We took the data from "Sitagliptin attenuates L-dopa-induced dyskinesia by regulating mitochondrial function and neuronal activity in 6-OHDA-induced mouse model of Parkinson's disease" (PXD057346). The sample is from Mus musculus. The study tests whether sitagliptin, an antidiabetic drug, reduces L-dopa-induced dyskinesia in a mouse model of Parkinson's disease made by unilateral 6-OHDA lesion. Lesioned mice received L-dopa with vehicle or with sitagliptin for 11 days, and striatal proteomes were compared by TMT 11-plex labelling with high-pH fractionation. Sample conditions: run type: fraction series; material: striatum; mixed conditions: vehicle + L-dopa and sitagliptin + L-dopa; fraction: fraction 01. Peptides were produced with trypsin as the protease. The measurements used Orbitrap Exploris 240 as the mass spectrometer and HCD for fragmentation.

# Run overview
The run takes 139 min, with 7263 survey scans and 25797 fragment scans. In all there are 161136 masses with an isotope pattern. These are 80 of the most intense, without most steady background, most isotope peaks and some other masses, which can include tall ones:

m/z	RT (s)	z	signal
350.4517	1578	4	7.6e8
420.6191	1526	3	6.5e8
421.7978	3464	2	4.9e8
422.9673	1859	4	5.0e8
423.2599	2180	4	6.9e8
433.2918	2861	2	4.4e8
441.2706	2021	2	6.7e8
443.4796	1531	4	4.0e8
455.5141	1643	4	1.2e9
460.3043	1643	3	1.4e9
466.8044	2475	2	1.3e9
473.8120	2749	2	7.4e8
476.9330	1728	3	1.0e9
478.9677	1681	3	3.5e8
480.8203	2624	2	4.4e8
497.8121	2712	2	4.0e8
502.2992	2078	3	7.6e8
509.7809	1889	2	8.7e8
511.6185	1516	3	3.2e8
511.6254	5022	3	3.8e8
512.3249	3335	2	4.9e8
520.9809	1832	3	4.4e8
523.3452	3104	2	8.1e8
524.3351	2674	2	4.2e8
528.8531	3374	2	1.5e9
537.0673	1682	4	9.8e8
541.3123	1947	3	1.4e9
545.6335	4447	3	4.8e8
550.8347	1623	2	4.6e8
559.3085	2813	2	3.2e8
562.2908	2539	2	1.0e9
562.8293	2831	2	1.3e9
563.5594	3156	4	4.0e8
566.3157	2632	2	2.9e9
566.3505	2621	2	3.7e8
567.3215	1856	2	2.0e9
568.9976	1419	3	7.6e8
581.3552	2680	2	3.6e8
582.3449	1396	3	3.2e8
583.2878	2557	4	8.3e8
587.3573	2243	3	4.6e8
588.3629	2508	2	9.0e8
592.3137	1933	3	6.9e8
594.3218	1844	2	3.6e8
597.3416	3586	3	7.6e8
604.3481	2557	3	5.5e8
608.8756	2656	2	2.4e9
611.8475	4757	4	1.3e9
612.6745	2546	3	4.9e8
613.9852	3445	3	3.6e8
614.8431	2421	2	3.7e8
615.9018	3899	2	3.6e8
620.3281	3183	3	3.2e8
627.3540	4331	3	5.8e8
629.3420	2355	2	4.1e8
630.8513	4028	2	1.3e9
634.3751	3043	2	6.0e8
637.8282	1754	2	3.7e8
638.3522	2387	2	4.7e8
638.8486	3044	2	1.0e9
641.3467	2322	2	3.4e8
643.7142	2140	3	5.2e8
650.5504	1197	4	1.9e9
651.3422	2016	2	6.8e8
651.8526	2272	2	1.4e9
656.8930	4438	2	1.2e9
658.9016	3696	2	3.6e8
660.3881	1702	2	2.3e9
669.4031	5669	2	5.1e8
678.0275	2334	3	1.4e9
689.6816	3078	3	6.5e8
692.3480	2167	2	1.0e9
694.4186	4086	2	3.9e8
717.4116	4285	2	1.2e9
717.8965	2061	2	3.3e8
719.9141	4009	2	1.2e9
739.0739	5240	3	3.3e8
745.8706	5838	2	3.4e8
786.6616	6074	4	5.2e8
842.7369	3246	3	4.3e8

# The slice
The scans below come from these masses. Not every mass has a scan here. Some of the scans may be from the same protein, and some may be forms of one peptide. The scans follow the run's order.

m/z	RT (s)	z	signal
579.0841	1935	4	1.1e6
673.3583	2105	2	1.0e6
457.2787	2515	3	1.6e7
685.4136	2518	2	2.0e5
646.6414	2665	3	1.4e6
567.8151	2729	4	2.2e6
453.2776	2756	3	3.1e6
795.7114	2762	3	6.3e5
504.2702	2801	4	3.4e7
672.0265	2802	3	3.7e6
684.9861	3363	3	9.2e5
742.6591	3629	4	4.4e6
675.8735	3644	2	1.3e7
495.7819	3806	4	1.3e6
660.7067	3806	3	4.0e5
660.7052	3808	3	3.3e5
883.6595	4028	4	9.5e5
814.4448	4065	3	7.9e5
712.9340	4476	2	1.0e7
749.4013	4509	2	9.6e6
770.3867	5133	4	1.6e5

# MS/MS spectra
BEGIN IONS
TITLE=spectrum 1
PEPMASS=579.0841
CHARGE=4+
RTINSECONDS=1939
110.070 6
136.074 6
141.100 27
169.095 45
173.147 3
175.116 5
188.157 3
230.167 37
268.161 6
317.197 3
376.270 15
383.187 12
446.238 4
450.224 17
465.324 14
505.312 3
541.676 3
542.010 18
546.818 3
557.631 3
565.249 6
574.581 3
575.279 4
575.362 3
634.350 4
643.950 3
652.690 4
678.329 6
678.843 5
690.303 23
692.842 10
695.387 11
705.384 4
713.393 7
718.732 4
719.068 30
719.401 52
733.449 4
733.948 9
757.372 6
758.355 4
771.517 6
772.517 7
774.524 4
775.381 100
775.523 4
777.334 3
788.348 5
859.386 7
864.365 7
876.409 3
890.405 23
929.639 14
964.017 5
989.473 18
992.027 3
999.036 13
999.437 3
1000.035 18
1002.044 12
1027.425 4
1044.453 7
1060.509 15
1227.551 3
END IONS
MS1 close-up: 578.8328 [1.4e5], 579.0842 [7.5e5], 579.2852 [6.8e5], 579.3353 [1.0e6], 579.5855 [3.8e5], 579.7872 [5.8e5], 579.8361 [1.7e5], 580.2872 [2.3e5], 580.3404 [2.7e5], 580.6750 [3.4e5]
Best candidate: (tmt)-SEEDSSYK(tmt)PVK(tmt)K(tmt)
Estimated probability: 0.99
Interpreted peaks: 136.07 (imm(Y)) | 230.17 (intact tag) | 317.20 (b1) | 376.27 (y1) | 446.24 (b2) | 465.32 (y4++) | 542.01 (y8+++) | 574.58 (prec-H2O++++) | 575.28 (b3) | 643.95 (y5++) | 690.30 (b4) | 692.84 (b8++) | 777.33 (b5) | 864.37 (b6) | 929.64 (y4) | 999.44 (a7) | 1027.43 (b7)

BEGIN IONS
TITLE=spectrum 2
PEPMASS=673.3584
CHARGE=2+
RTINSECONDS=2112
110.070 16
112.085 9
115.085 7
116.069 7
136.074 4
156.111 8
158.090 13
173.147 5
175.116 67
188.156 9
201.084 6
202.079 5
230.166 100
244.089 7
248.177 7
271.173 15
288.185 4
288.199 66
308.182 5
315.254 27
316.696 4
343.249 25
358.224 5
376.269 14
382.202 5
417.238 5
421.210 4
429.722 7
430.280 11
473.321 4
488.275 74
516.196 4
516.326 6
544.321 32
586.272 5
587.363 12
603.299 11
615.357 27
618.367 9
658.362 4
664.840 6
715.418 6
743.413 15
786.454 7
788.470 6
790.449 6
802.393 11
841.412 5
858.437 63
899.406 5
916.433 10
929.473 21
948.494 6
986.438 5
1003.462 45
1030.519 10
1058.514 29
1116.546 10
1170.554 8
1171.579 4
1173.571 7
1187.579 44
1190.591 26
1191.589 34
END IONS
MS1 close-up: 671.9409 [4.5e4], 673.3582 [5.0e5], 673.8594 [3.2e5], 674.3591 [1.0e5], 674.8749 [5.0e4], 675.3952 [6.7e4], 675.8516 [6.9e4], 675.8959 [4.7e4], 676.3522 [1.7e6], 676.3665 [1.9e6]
Best candidate: none found

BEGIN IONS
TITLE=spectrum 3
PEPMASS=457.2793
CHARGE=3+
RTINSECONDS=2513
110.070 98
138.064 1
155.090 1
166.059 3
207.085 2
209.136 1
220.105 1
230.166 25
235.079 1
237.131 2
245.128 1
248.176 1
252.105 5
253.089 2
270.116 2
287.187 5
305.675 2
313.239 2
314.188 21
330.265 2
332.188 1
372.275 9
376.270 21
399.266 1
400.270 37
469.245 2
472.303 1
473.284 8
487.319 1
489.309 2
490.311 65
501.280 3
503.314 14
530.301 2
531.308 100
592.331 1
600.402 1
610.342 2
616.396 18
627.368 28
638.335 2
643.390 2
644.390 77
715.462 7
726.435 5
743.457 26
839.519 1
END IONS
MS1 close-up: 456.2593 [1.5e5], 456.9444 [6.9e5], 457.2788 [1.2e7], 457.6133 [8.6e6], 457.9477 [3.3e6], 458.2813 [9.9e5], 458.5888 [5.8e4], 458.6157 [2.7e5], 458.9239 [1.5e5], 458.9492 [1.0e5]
Best candidate: (tmt)-GLMLVHNK(tmt)
Estimated probability: 0.99
Interpreted peaks: 110.07 (imm(H)) | 209.14 (internal VH-CO) | 230.17 (intact tag) | 237.13 (internal VH) | 245.13 (internal LM) | 252.11 (internal HN) | 287.19 (b1) | 305.68 (y3-NH3++) | 314.19 (y3++) | 372.28 (a2) | 376.27 (y1) | 400.27 (b2) | 472.30 (y2-H2O) | 473.28 (y2-NH3) | 490.31 (y2) | 503.31 (a3) | 531.31 (b3) | 610.34 (y3-NH3) | 616.40 (a4) | 627.37 (y3) | 644.39 (b4) | 715.46 (a5) | 726.44 (y4) | 743.46 (b5) | 839.52 (y5)

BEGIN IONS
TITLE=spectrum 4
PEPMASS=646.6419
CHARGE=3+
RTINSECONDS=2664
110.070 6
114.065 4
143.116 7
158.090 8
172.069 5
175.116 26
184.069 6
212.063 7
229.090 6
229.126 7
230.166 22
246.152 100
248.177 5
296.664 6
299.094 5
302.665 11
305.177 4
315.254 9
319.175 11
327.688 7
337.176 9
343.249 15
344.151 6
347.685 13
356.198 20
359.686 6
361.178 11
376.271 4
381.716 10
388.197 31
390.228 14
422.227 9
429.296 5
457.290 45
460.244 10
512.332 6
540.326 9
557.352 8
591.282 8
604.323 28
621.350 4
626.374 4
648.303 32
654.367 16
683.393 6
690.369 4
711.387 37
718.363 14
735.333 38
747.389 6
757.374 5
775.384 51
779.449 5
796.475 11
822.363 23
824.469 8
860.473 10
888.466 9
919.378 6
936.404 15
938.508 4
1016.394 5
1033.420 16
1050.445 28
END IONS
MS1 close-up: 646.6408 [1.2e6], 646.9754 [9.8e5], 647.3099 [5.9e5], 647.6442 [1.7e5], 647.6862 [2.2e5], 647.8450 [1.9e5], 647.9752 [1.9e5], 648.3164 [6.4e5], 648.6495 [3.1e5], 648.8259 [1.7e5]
Best candidate: (tmt)-INM(ox)NGINNSSGMVDAR
Estimated probability: 0.99
Interpreted peaks: 158.09 (y1-NH3) | 172.07 (internal NG) | 175.12 (y1) | 229.09 (internal NN) | 229.13 (y2-NH3) | 230.17 (intact tag) | 246.15 (y2) | 315.25 (a1) | 343.25 (b1) | 344.15 (y3-NH3) | 361.18 (y3) | 429.30 (a2) | 457.29 (b2) | 460.24 (y4) | 540.33 (b3-CH4SO) | 591.28 (y5) | 604.32 (b3) | 648.30 (y6) | 654.37 (b4-CH4SO) | 690.37 (a4) | 711.39 (b5-CH4SO) | 718.36 (b4) | 735.33 (y7) | 747.39 (a5) | 757.37 (b5-H2O) | 775.38 (b5) | 822.36 (y8) | 824.47 (b6-CH4SO) | 860.47 (a6) | 888.47 (b6) | 919.38 (y9-NH3) | 936.40 (y9) | 938.51 (b7-CH4SO) | 1033.42 (y10-NH3) | 1050.45 (y10)

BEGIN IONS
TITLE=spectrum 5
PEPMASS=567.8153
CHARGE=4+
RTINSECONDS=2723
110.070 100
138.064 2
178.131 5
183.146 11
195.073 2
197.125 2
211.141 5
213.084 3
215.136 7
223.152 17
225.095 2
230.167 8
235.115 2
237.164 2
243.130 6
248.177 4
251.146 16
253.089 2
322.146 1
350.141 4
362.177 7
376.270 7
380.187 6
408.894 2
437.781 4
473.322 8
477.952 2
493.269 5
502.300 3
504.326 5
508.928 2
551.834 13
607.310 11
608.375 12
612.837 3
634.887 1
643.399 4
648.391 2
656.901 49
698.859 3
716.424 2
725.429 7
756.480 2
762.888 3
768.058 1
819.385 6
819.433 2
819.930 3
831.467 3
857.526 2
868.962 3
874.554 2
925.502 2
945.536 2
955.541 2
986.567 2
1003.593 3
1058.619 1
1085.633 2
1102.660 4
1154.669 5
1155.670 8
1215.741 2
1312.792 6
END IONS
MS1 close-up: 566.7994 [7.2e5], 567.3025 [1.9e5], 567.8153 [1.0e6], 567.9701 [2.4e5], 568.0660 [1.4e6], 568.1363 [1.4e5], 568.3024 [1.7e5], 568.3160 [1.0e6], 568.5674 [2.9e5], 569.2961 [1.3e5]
Best candidate: HLEINPDHPIVETLRQK(tmt)
Estimated probability: 0.99
Interpreted peaks: 110.07 (imm(H)) | 183.15 (internal PI-CO) | 197.13 (internal TL-H2O) | 211.14 (internal PI) | 213.08 (internal PD) | 215.14 (internal TL) | 223.15 (a2) | 225.10 (internal DH-CO) | 230.17 (intact tag) | 235.12 (internal HP) | 243.13 (internal LE) | 251.15 (b2) | 253.09 (internal DH) | 350.14 (internal PDH) | 362.18 (b3-H2O) | 376.27 (y1) | 380.19 (b3) | 437.78 (y5++) | 493.27 (b4) | 502.30 (y6++) | 504.33 (y2) | 551.83 (y7++) | 607.31 (b5) | 608.38 (y8++) | 643.40 (y3-NH3) | 648.39 (y9-NH3++) | 656.90 (y9++) | 716.42 (y10-H2O++) | 725.43 (y10++) | 756.48 (y4-NH3) | 819.39 (b7) | 831.47 (y12++) | 857.53 (y5-NH3) | 874.55 (y5) | 986.57 (y6-NH3) | 1003.59 (y6) | 1085.63 (y7-NH3) | 1102.66 (y7) | 1215.74 (y8) | 1312.79 (y9)

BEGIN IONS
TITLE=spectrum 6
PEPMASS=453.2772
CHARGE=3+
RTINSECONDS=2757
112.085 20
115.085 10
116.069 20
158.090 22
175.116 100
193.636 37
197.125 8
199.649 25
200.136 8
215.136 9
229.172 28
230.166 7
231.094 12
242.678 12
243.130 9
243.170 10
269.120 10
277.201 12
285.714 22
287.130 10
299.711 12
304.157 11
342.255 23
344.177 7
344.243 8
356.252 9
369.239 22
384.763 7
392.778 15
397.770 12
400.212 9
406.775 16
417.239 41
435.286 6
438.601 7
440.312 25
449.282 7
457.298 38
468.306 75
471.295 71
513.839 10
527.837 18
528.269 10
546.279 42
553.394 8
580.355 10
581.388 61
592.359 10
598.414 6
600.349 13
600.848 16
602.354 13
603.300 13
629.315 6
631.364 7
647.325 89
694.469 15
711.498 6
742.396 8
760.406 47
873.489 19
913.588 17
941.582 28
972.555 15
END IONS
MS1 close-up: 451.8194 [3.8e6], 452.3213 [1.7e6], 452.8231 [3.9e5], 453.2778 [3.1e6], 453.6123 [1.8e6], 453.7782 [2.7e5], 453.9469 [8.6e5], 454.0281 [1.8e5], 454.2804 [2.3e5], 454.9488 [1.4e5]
Best candidate: (tmt)-RVILTELER
Estimated probability: 0.99
Interpreted peaks: 112.09 (imm(R-NH3)) | 158.09 (y1-NH3) | 175.12 (y1) | 193.64 (b1++) | 197.13 (internal LT-H2O) | 215.14 (internal LT) | 230.17 (intact tag) | 231.09 (internal TE) | 243.13 (internal EL) | 243.17 (b2++) | 287.13 (y2-NH3) | 299.71 (b3++) | 304.16 (y2) | 344.18 (internal LTE) | 356.25 (b4++) | 397.77 (b5-H2O++) | 400.21 (y3-NH3) | 406.78 (b5++) | 417.24 (y3) | 468.31 (b2-NH3) | 471.30 (b6++) | 527.84 (b7++) | 528.27 (y4-H2O) | 546.28 (y4) | 581.39 (b3-NH3) | 592.36 (b8++) | 598.41 (b3) | 629.32 (y5-H2O) | 647.33 (y5) | 694.47 (b4-NH3) | 711.50 (b4) | 742.40 (y6-H2O) | 760.41 (y6) | 873.49 (y7) | 913.59 (a6) | 941.58 (b6) | 972.56 (y8)

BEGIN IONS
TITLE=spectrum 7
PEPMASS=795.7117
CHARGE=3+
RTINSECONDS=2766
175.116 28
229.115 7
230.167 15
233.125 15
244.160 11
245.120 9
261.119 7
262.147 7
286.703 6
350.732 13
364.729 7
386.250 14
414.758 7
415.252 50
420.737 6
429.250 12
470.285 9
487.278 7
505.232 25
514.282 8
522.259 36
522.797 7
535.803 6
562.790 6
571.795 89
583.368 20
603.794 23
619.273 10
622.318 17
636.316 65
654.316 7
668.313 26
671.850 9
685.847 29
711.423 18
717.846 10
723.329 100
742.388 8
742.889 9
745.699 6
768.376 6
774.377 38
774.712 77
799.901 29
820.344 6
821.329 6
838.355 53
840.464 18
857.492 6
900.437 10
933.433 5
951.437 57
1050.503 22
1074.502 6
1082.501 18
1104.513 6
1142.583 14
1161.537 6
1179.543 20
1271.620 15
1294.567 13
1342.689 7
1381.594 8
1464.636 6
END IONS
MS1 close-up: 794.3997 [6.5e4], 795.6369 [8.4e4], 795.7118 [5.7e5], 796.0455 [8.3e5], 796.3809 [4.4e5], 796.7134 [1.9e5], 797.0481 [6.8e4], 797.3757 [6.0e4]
Best candidate: (tmt)-TRIQEM(ox)SDEVLDSNPYSR
Estimated probability: 0.99
Interpreted peaks: 175.12 (y1) | 229.12 (internal EV) | 230.17 (intact tag) | 233.13 (internal PY-CO) | 244.16 (b2++) | 245.12 (y2-NH3) | 261.12 (internal PY) | 262.15 (y2) | 364.73 (b4++) | 420.74 (b5-NH3++) | 429.25 (b5++) | 470.29 (b2-NH3) | 505.23 (y4-NH3) | 522.26 (y4) | 583.37 (b3-NH3) | 603.79 (b8++) | 619.27 (y5-NH3) | 668.31 (b9++) | 711.42 (b4-NH3) | 717.85 (b10++) | 723.33 (y6) | 774.38 (prec-CH4SO+++) | 774.71 (prec-CH4SO+++ isotope) | 820.34 (y7-H2O) | 821.33 (y7-NH3) | 838.36 (y7) | 840.46 (b5-NH3) | 857.49 (b5) | 933.43 (y8-H2O) | 951.44 (y8) | 1050.50 (y9) | 1142.58 (b8-CH4SO) | 1161.54 (y10-H2O) | 1179.54 (y10) | 1271.62 (b9-CH4SO) | 1294.57 (y11) | 1381.59 (y12) | 1464.64 (y13-CH4SO)

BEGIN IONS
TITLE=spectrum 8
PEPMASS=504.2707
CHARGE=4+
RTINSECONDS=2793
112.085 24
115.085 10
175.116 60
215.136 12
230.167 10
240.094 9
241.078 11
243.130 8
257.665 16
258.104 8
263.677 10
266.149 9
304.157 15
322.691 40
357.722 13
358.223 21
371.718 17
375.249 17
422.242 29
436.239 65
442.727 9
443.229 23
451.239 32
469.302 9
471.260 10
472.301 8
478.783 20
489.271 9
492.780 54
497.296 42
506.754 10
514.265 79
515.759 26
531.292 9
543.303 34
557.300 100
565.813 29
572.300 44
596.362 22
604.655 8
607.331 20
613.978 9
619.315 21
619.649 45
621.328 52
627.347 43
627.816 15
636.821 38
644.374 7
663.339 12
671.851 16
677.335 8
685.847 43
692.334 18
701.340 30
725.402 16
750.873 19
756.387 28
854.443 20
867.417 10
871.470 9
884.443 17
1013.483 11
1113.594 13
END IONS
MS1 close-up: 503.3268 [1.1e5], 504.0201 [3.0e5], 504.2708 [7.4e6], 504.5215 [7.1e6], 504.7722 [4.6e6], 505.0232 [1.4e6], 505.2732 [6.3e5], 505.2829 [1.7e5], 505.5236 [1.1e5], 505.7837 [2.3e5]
Best candidate: (tmt)-QRVEELEQELARER
Estimated probability: 0.99
Interpreted peaks: 112.09 (imm(R-NH3)) | 175.12 (y1) | 215.14 (internal EL-CO) | 230.17 (intact tag) | 240.09 (internal EQ-H2O) | 243.13 (internal EL) | 257.67 (b2++) | 258.10 (internal EQ) | 266.15 (y4++) | 304.16 (y2) | 322.69 (y5++) | 358.22 (b1) | 371.72 (b4++) | 436.24 (b5++) | 442.73 (y7-NH3++) | 443.23 (y3-NH3) | 451.24 (y7++) | 492.78 (b6++) | 497.30 (b2-NH3) | 506.75 (y8-H2O++) | 514.27 (y4-NH3) | 515.76 (y8++) | 531.29 (y4) | 557.30 (b7++) | 572.30 (y9++) | 596.36 (b3-NH3) | 621.33 (b8++) | 627.35 (y5-NH3) | 627.82 (y10-H2O++) | 636.82 (y10++) | 644.37 (y5) | 677.34 (b9-NH3++) | 685.85 (b9++) | 692.33 (y11-H2O++) | 701.34 (y11++) | 725.40 (b4-NH3) | 750.87 (y12++) | 756.39 (y6-NH3) | 854.44 (b5-NH3) | 871.47 (b5) | 884.44 (y7-NH3) | 1013.48 (y8-NH3) | 1113.59 (b7)

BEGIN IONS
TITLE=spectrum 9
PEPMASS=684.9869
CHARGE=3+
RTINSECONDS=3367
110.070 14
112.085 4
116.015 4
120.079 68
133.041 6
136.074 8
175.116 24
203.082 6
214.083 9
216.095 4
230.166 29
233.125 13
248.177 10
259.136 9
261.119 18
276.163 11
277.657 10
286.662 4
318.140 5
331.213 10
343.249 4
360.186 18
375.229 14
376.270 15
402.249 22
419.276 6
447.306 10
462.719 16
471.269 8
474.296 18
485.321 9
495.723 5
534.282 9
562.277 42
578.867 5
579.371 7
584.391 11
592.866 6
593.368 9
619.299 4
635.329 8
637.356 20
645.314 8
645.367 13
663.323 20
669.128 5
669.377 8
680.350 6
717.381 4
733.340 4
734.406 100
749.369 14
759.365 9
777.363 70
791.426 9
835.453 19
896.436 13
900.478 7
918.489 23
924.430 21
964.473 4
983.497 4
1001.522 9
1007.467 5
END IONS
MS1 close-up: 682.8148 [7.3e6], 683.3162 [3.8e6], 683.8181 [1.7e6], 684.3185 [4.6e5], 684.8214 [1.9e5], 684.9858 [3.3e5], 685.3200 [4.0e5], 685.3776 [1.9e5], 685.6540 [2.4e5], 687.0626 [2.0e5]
Best candidate: (tmt)-TAC(cam)TNFM(ox)M(ox)TPYVVTR
Estimated probability: 0.99
Interpreted peaks: 112.09 (imm(R-NH3)) | 120.08 (imm(F)) | 133.04 (imm(C(cam))) | 136.07 (imm(Y)) | 175.12 (y1) | 216.10 (internal TN) | 230.17 (intact tag) | 233.13 (internal PY-CO) | 259.14 (y2-NH3) | 261.12 (internal PY) | 276.16 (y2) | 331.21 (b1) | 360.19 (internal PYV) | 375.23 (y3) | 402.25 (b2) | 474.30 (y4) | 534.28 (a3) | 562.28 (b3) | 635.33 (a4) | 637.36 (y5) | 645.31 (b4-H2O) | 663.32 (b4) | 717.38 (y6-NH3) | 734.41 (y6) | 749.37 (a5) | 777.36 (b5) | 835.45 (y7) | 896.44 (a6) | 918.49 (y8-CH4SO) | 924.43 (b6) | 964.47 (y8-H2O) | 1007.47 (b7-CH4SO)

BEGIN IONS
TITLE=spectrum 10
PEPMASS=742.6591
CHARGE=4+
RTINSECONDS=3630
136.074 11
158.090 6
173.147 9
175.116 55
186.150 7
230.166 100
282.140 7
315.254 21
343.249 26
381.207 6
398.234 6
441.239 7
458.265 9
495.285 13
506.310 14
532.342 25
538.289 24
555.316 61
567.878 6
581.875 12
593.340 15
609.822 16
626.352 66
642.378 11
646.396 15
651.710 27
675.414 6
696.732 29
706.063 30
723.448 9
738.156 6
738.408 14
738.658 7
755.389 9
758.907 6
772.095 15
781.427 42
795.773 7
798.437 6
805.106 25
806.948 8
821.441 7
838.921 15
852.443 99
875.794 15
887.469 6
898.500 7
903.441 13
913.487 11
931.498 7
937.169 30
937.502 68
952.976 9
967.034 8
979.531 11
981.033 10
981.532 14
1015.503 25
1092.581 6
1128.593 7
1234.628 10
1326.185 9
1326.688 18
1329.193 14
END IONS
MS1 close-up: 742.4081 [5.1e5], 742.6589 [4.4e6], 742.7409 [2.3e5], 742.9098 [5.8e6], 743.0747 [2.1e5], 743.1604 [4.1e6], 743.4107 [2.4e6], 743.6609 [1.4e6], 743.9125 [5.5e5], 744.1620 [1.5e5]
Best candidate: (tmt)-IYSLK(tmt)VEC(cam)GSK(tmt)YPEAPPSVR
Estimated probability: 0.99
Interpreted peaks: 136.07 (imm(Y)) | 158.09 (y1-NH3) | 175.12 (y1) | 230.17 (intact tag) | 282.14 (internal PPS) | 315.25 (a1) | 343.25 (b1) | 381.21 (internal PPSV) | 441.24 (y4-NH3) | 458.27 (y4) | 506.31 (b2) | 532.34 (b5++) | 538.29 (y5-NH3) | 555.32 (y5) | 581.88 (b6++) | 593.34 (b3) | 626.35 (y6) | 646.40 (b7++) | 651.71 (b11+++) | 706.06 (b12+++) | 738.16 (prec-H2O++++) | 738.41 (prec-NH3++++) | 738.66 (prec-NH3++++ isotope) | 755.39 (y7) | 758.91 (y12++) | 781.43 (b14+++) | 798.44 (b10++) | 805.11 (b15+++) | 821.44 (y18+++) | 838.92 (y13++) | 852.44 (y8) | 875.79 (y19+++) | 903.44 (y14++) | 952.98 (y15++) | 1015.50 (y9)

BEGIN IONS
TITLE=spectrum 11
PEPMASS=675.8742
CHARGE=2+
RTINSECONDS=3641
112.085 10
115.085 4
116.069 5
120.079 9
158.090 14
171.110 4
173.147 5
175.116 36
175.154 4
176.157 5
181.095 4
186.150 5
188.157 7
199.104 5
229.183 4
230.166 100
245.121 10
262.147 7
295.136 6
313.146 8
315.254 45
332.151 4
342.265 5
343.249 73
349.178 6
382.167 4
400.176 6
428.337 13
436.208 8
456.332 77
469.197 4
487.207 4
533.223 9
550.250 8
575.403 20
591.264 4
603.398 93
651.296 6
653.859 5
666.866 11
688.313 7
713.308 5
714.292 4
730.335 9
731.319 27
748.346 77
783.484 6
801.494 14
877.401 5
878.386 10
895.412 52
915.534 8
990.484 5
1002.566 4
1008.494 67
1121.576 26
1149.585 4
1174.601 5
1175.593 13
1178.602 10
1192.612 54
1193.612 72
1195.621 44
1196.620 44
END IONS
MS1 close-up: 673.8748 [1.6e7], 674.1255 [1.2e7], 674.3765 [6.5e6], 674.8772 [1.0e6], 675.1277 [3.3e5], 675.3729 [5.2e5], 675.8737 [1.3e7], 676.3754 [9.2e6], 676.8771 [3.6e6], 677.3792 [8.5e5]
Best candidate: (tmt)-LLFPTNSSSR
Estimated probability: 0.99
Interpreted peaks: 112.09 (imm(R-NH3)) | 120.08 (imm(F)) | 158.09 (y1-NH3) | 171.11 (internal PT-CO) | 175.12 (y1) | 181.10 (internal PT-H2O) | 199.10 (internal PT) | 230.17 (intact tag) | 245.12 (y2-NH3) | 262.15 (y2) | 295.14 (internal PTN-H2O) | 313.15 (internal PTN) | 315.25 (a1) | 332.15 (y3-NH3) | 343.25 (b1) | 349.18 (y3) | 400.18 (internal PTNS) | 428.34 (a2) | 436.21 (y4) | 456.33 (b2) | 487.21 (internal PTNSS) | 533.22 (y5-NH3) | 550.25 (y5) | 575.40 (a3) | 603.40 (b3) | 651.30 (y6) | 666.87 (prec-H2O++) | 730.34 (y7-H2O) | 731.32 (y7-NH3) | 748.35 (y7) | 783.48 (b5-H2O) | 801.49 (b5) | 877.40 (y8-H2O) | 878.39 (y8-NH3) | 895.41 (y8) | 915.53 (b6) | 990.48 (y9-H2O) | 1002.57 (b7) | 1008.49 (y9)

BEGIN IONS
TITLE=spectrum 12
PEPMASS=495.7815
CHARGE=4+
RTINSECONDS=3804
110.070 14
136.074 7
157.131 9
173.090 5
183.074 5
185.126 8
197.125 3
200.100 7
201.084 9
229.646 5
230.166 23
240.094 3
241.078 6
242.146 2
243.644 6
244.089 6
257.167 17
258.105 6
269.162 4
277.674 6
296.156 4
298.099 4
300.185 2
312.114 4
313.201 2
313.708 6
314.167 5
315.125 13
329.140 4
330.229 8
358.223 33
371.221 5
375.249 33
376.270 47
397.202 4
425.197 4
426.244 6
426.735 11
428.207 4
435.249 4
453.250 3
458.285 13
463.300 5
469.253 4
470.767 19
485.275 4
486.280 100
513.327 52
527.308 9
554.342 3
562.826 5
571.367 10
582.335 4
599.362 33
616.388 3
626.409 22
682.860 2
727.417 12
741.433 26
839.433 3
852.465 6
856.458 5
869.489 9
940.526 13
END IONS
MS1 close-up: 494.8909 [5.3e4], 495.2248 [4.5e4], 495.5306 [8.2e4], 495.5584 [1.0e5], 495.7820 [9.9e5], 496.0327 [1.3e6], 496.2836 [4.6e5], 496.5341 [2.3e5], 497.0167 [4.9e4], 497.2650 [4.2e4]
Best candidate: (tmt)-QQLQEALAQDLHK(tmt)
Estimated probability: 0.99
Interpreted peaks: 110.07 (imm(H)) | 157.13 (internal AL-CO) | 173.09 (internal EA-CO) | 183.07 (internal EA-H2O) | 185.13 (internal AL) | 200.10 (internal AQ) | 201.08 (internal EA) | 230.17 (intact tag) | 240.09 (internal QE-H2O) | 242.15 (internal QL) | 244.09 (internal QD) | 257.17 (y2++) | 258.11 (internal QE) | 296.16 (internal EAL-H2O) | 313.71 (y3++) | 314.17 (internal EAL) | 315.13 (internal AQD) | 329.14 (internal QEA) | 330.23 (a1) | 358.22 (b1) | 371.22 (y4++) | 376.27 (y1) | 426.24 (y5-H2O++) | 426.74 (y5-NH3++) | 428.21 (internal LAQD) | 435.25 (y5++) | 458.29 (a2) | 469.25 (b2-NH3) | 470.77 (y6++) | 486.28 (b2) | 513.33 (y2) | 527.31 (y7++) | 562.83 (y8++) | 571.37 (a3) | 582.34 (b3-NH3) | 599.36 (b3) | 626.41 (y3) | 682.86 (y10-NH3++) | 727.42 (b4) | 741.43 (y4) | 839.43 (b5-NH3) | 852.47 (y5-NH3) | 856.46 (b5) | 869.49 (y5) | 940.53 (y6)

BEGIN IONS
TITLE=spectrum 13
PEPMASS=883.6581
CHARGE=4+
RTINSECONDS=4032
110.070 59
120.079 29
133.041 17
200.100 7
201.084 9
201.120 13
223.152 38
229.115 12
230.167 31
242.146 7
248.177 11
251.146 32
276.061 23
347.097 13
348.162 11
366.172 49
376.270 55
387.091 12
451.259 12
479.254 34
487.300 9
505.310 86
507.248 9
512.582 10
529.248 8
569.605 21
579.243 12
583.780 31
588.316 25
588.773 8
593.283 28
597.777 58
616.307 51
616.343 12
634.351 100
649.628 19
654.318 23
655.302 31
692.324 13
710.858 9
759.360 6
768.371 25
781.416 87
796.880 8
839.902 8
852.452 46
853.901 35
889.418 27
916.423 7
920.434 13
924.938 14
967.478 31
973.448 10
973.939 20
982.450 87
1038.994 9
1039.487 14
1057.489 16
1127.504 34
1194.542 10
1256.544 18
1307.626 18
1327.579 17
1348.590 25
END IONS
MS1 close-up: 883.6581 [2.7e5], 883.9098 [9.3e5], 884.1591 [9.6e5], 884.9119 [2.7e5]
Best candidate: HIDIHPENTHILDGNAADLQAEC(cam)DAFEEK(tmt)
Estimated probability: 0.99
Interpreted peaks: 110.07 (imm(H)) | 120.08 (imm(F)) | 133.04 (imm(C(cam))) | 200.10 (internal QA) | 201.08 (internal AE) | 201.12 (internal ID-CO) | 223.15 (a2) | 229.12 (internal ID) | 230.17 (intact tag) | 242.15 (internal LQ) | 251.15 (b2) | 276.06 (internal C(cam)D) | 347.10 (internal C(cam)DA) | 348.16 (b3-H2O) | 366.17 (b3) | 376.27 (y1) | 451.26 (a4) | 479.25 (b4) | 487.30 (y2-H2O) | 505.31 (y2) | 512.58 (b13+++) | 529.25 (b9++) | 569.61 (b15+++) | 579.24 (internal PENTH) | 588.32 (a5) | 588.77 (b10-H2O++) | 593.28 (b16+++) | 597.78 (b10++) | 616.31 (b5) | 616.34 (y3-H2O) | 634.35 (y3) | 654.32 (b11++) | 655.30 (b18+++) | 692.32 (internal PENTHI) | 710.86 (b12++) | 759.36 (b21+++) | 768.37 (b13++) | 781.42 (y4) | 796.88 (b14++) | 852.45 (y5) | 853.90 (b15++) | 889.42 (b16++) | 916.42 (b17-NH3++) | 924.94 (b17++) | 967.48 (y6) | 973.45 (b18-H2O++) | 973.94 (b18-NH3++) | 982.45 (b18++) | 1038.99 (b19++) | 1039.49 (b9-H2O) | 1057.49 (b9) | 1127.50 (y7) | 1194.54 (b10) | 1256.54 (y8) | 1307.63 (b11) | 1327.58 (y9)

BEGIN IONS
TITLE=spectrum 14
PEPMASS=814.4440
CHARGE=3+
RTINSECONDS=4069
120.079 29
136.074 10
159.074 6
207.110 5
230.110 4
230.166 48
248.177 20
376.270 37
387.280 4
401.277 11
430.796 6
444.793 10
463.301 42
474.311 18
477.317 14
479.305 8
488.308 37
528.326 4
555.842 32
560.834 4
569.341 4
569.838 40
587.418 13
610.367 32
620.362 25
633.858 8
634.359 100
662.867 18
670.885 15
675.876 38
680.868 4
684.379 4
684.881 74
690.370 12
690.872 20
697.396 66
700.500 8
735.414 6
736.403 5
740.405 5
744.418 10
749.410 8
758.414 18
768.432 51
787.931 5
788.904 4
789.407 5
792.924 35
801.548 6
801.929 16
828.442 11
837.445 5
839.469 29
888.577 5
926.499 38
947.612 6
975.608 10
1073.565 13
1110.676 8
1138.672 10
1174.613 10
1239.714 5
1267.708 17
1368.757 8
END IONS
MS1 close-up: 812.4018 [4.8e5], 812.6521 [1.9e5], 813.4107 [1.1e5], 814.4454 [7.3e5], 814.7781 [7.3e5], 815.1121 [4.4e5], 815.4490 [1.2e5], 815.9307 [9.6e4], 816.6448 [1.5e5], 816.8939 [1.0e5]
Best candidate: (tmt)-K(tmt)LTSSYETFSAASFSK(tmt)
Estimated probability: 0.99
Interpreted peaks: 120.08 (imm(F)) | 136.07 (imm(Y)) | 159.07 (internal SA) | 230.11 (internal SAA) | 230.17 (intact tag) | 376.27 (y1) | 401.28 (b3++) | 444.79 (b4++) | 463.30 (y2) | 479.31 (b5-H2O++) | 488.31 (b5++) | 560.83 (b6-H2O++) | 569.84 (b6++) | 587.42 (b1) | 610.37 (y3) | 634.36 (b7++) | 675.88 (b8-H2O++) | 684.88 (b8++) | 697.40 (y4) | 700.50 (b2) | 749.41 (b9-H2O++) | 758.41 (b9++) | 768.43 (y5) | 792.92 (b10-H2O++) | 801.55 (b3) | 801.93 (b10++) | 828.44 (b11-H2O++) | 837.45 (b11++) | 839.47 (y6) | 888.58 (b4) | 926.50 (y7) | 947.61 (a5) | 975.61 (b5) | 1073.57 (y8) | 1110.68 (a6) | 1138.67 (b6) | 1174.61 (y9) | 1239.71 (a7) | 1267.71 (b7) | 1368.76 (b8)

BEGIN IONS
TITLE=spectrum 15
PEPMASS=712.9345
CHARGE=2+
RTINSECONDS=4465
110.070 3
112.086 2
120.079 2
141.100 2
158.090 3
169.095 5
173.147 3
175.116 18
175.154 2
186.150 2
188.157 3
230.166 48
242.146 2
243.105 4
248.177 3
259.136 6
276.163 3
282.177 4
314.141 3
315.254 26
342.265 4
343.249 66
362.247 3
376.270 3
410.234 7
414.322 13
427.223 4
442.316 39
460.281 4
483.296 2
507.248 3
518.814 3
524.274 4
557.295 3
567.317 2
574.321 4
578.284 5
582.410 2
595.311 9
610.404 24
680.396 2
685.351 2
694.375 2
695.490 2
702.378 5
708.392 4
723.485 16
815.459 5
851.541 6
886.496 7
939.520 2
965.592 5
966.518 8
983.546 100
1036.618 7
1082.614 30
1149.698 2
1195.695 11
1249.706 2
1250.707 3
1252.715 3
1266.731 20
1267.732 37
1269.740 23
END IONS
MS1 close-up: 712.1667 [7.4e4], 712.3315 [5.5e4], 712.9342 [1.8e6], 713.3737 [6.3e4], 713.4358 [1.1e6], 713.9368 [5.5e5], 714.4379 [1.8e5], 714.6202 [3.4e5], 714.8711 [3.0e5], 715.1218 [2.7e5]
Best candidate: (tmt)-LVPALQNAITR
Estimated probability: 0.99
Interpreted peaks: 112.09 (imm(R-NH3)) | 141.10 (internal PA-CO) | 158.09 (y1-NH3) | 169.10 (internal PA) | 175.12 (y1) | 230.17 (intact tag) | 242.15 (internal LQ) | 243.11 (internal QN) | 259.14 (y2-NH3) | 276.16 (y2) | 282.18 (internal PAL) | 314.14 (internal QNA) | 315.25 (a1) | 343.25 (b1) | 410.23 (internal PALQ) | 414.32 (a2) | 427.22 (internal ALQN) | 442.32 (b2) | 460.28 (y4) | 524.27 (internal PALQN) | 557.30 (y5-NH3) | 574.32 (y5) | 582.41 (a4) | 595.31 (internal PALQNA) | 610.40 (b4) | 685.35 (y6-NH3) | 695.49 (a5) | 702.38 (y6) | 723.49 (b5) | 815.46 (y7) | 851.54 (b6) | 886.50 (y8) | 966.52 (y9-NH3) | 983.55 (y9) | 1036.62 (b8) | 1082.61 (y10) | 1149.70 (b9)

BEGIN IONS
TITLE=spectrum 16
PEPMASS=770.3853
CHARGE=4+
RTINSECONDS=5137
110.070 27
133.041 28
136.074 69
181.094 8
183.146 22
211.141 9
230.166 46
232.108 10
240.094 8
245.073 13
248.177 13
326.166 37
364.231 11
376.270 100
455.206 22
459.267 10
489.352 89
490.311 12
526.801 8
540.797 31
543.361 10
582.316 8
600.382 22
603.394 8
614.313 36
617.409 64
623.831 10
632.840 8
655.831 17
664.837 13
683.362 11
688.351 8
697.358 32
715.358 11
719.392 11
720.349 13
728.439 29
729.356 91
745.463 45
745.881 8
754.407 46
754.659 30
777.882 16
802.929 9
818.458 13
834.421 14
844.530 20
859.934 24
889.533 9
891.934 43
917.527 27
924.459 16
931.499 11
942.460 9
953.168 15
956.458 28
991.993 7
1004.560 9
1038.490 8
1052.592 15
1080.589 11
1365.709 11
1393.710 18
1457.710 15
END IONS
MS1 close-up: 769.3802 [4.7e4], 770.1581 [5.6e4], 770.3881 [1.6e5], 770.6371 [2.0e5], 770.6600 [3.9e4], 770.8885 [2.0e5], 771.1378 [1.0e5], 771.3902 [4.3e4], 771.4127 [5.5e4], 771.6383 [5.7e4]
Best candidate: (tmt)-RGFEVVYM(ox)TEPIDEYC(cam)VQQLK(tmt)
Estimated probability: 0.99
Interpreted peaks: 133.04 (imm(C(cam))) | 136.07 (imm(Y)) | 183.15 (internal PI-CO) | 211.14 (internal PI) | 230.17 (intact tag) | 245.07 (internal DE) | 326.17 (internal PID) | 376.27 (y1) | 455.21 (internal EPID) | 459.27 (b6++) | 489.35 (y2) | 540.80 (b7++) | 600.38 (y3-NH3) | 614.31 (b8++) | 617.41 (y3) | 655.83 (b9-H2O++) | 664.84 (b9++) | 719.39 (b4) | 720.35 (b10-H2O++) | 728.44 (y4-NH3) | 729.36 (b10++) | 745.46 (y4) | 777.88 (b11++) | 818.46 (b5) | 834.42 (b12++) | 844.53 (y5) | 889.53 (a6) | 891.93 (b13++) | 917.53 (b6) | 956.46 (b14++) | 1004.56 (y6) | 1052.59 (a7) | 1080.59 (b7) | 1393.71 (b10-CH4SO) | 1457.71 (b10)

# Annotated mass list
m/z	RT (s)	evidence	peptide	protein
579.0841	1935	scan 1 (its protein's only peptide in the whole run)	(tmt)-SEEDSSYK(tmt)PVK(tmt)K(tmt)	Nipbl (rests on one peptide)
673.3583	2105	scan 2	unlabelled	-
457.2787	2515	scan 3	(tmt)-GLMLVHNK(tmt)	Gnpda1
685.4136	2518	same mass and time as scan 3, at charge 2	(tmt)-GLMLVHNK(tmt)	Gnpda1
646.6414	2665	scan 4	(tmt)-INM(ox)NGINNSSGMVDAR	Ube2v2
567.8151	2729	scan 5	HLEINPDHPIVETLRQK(tmt)	Hsp90ab1
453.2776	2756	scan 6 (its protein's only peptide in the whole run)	(tmt)-RVILTELER	Bfar (rests on one peptide)
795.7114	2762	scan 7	(tmt)-TRIQEM(ox)SDEVLDSNPYSR	Uba5
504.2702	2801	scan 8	(tmt)-QRVEELEQELARER	Uba5
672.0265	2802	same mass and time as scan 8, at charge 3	(tmt)-QRVEELEQELARER	Uba5
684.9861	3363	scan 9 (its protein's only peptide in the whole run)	(tmt)-TAC(cam)TNFM(ox)M(ox)TPYVVTR	Mapk9 (rests on one peptide)
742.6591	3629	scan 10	(tmt)-IYSLK(tmt)VEC(cam)GSK(tmt)YPEAPPSVR	Ube2v2
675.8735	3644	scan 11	(tmt)-LLFPTNSSSR	L1cam
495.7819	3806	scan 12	(tmt)-QQLQEALAQDLHK(tmt)	Aldh3b1
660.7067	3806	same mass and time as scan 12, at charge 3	(tmt)-QQLQEALAQDLHK(tmt)	Aldh3b1
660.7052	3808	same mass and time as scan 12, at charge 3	(tmt)-QQLQEALAQDLHK(tmt)	Aldh3b1
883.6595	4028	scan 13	HIDIHPENTHILDGNAADLQAEC(cam)DAFEEK(tmt)	Gnpda1
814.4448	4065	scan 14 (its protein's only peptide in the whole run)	(tmt)-K(tmt)LTSSYETFSAASFSK(tmt)	Pcdh7 (rests on one peptide)
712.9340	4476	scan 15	(tmt)-LVPALQNAITR	Aldh3b1 (or a close relative)
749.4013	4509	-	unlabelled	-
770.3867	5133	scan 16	(tmt)-RGFEVVYM(ox)TEPIDEYC(cam)VQQLK(tmt)	Hsp90ab1

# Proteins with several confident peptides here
- Scans 3 and 13: 2 peptides of Glucosamine-6-phosphate deaminase 1 (Gnpda1, O88958). These scans cover residues 96-124 and 257-264 of its 289 residues.
- Scans 4 and 10: 2 peptides of Ubiquitin-conjugating enzyme E2 variant 2 (Ube2v2, Q9D2M8). These scans cover residues 62-81 and 86-101 of its 145 residues.
- Scans 5 and 16: 2 peptides of Heat shock protein HSP 90-beta (Hsp90ab1, P11499). These scans cover residues 506-526 and 625-641 of its 724 residues.
- Scans 7 and 8: 2 peptides of Ubiquitin-like modifier-activating enzyme 5 (Uba5, Q8VE47). These scans cover residues 10-23 and 36-53 of its 403 residues.
- Scans 12 and 15: 2 peptides of Aldehyde dehydrogenase family 3 member B1 (Aldh3b1, Q80VQ0). These scans cover residues 42-54 and 260-270 of its 468 residues. 1 of the peptides could also come from a close relative.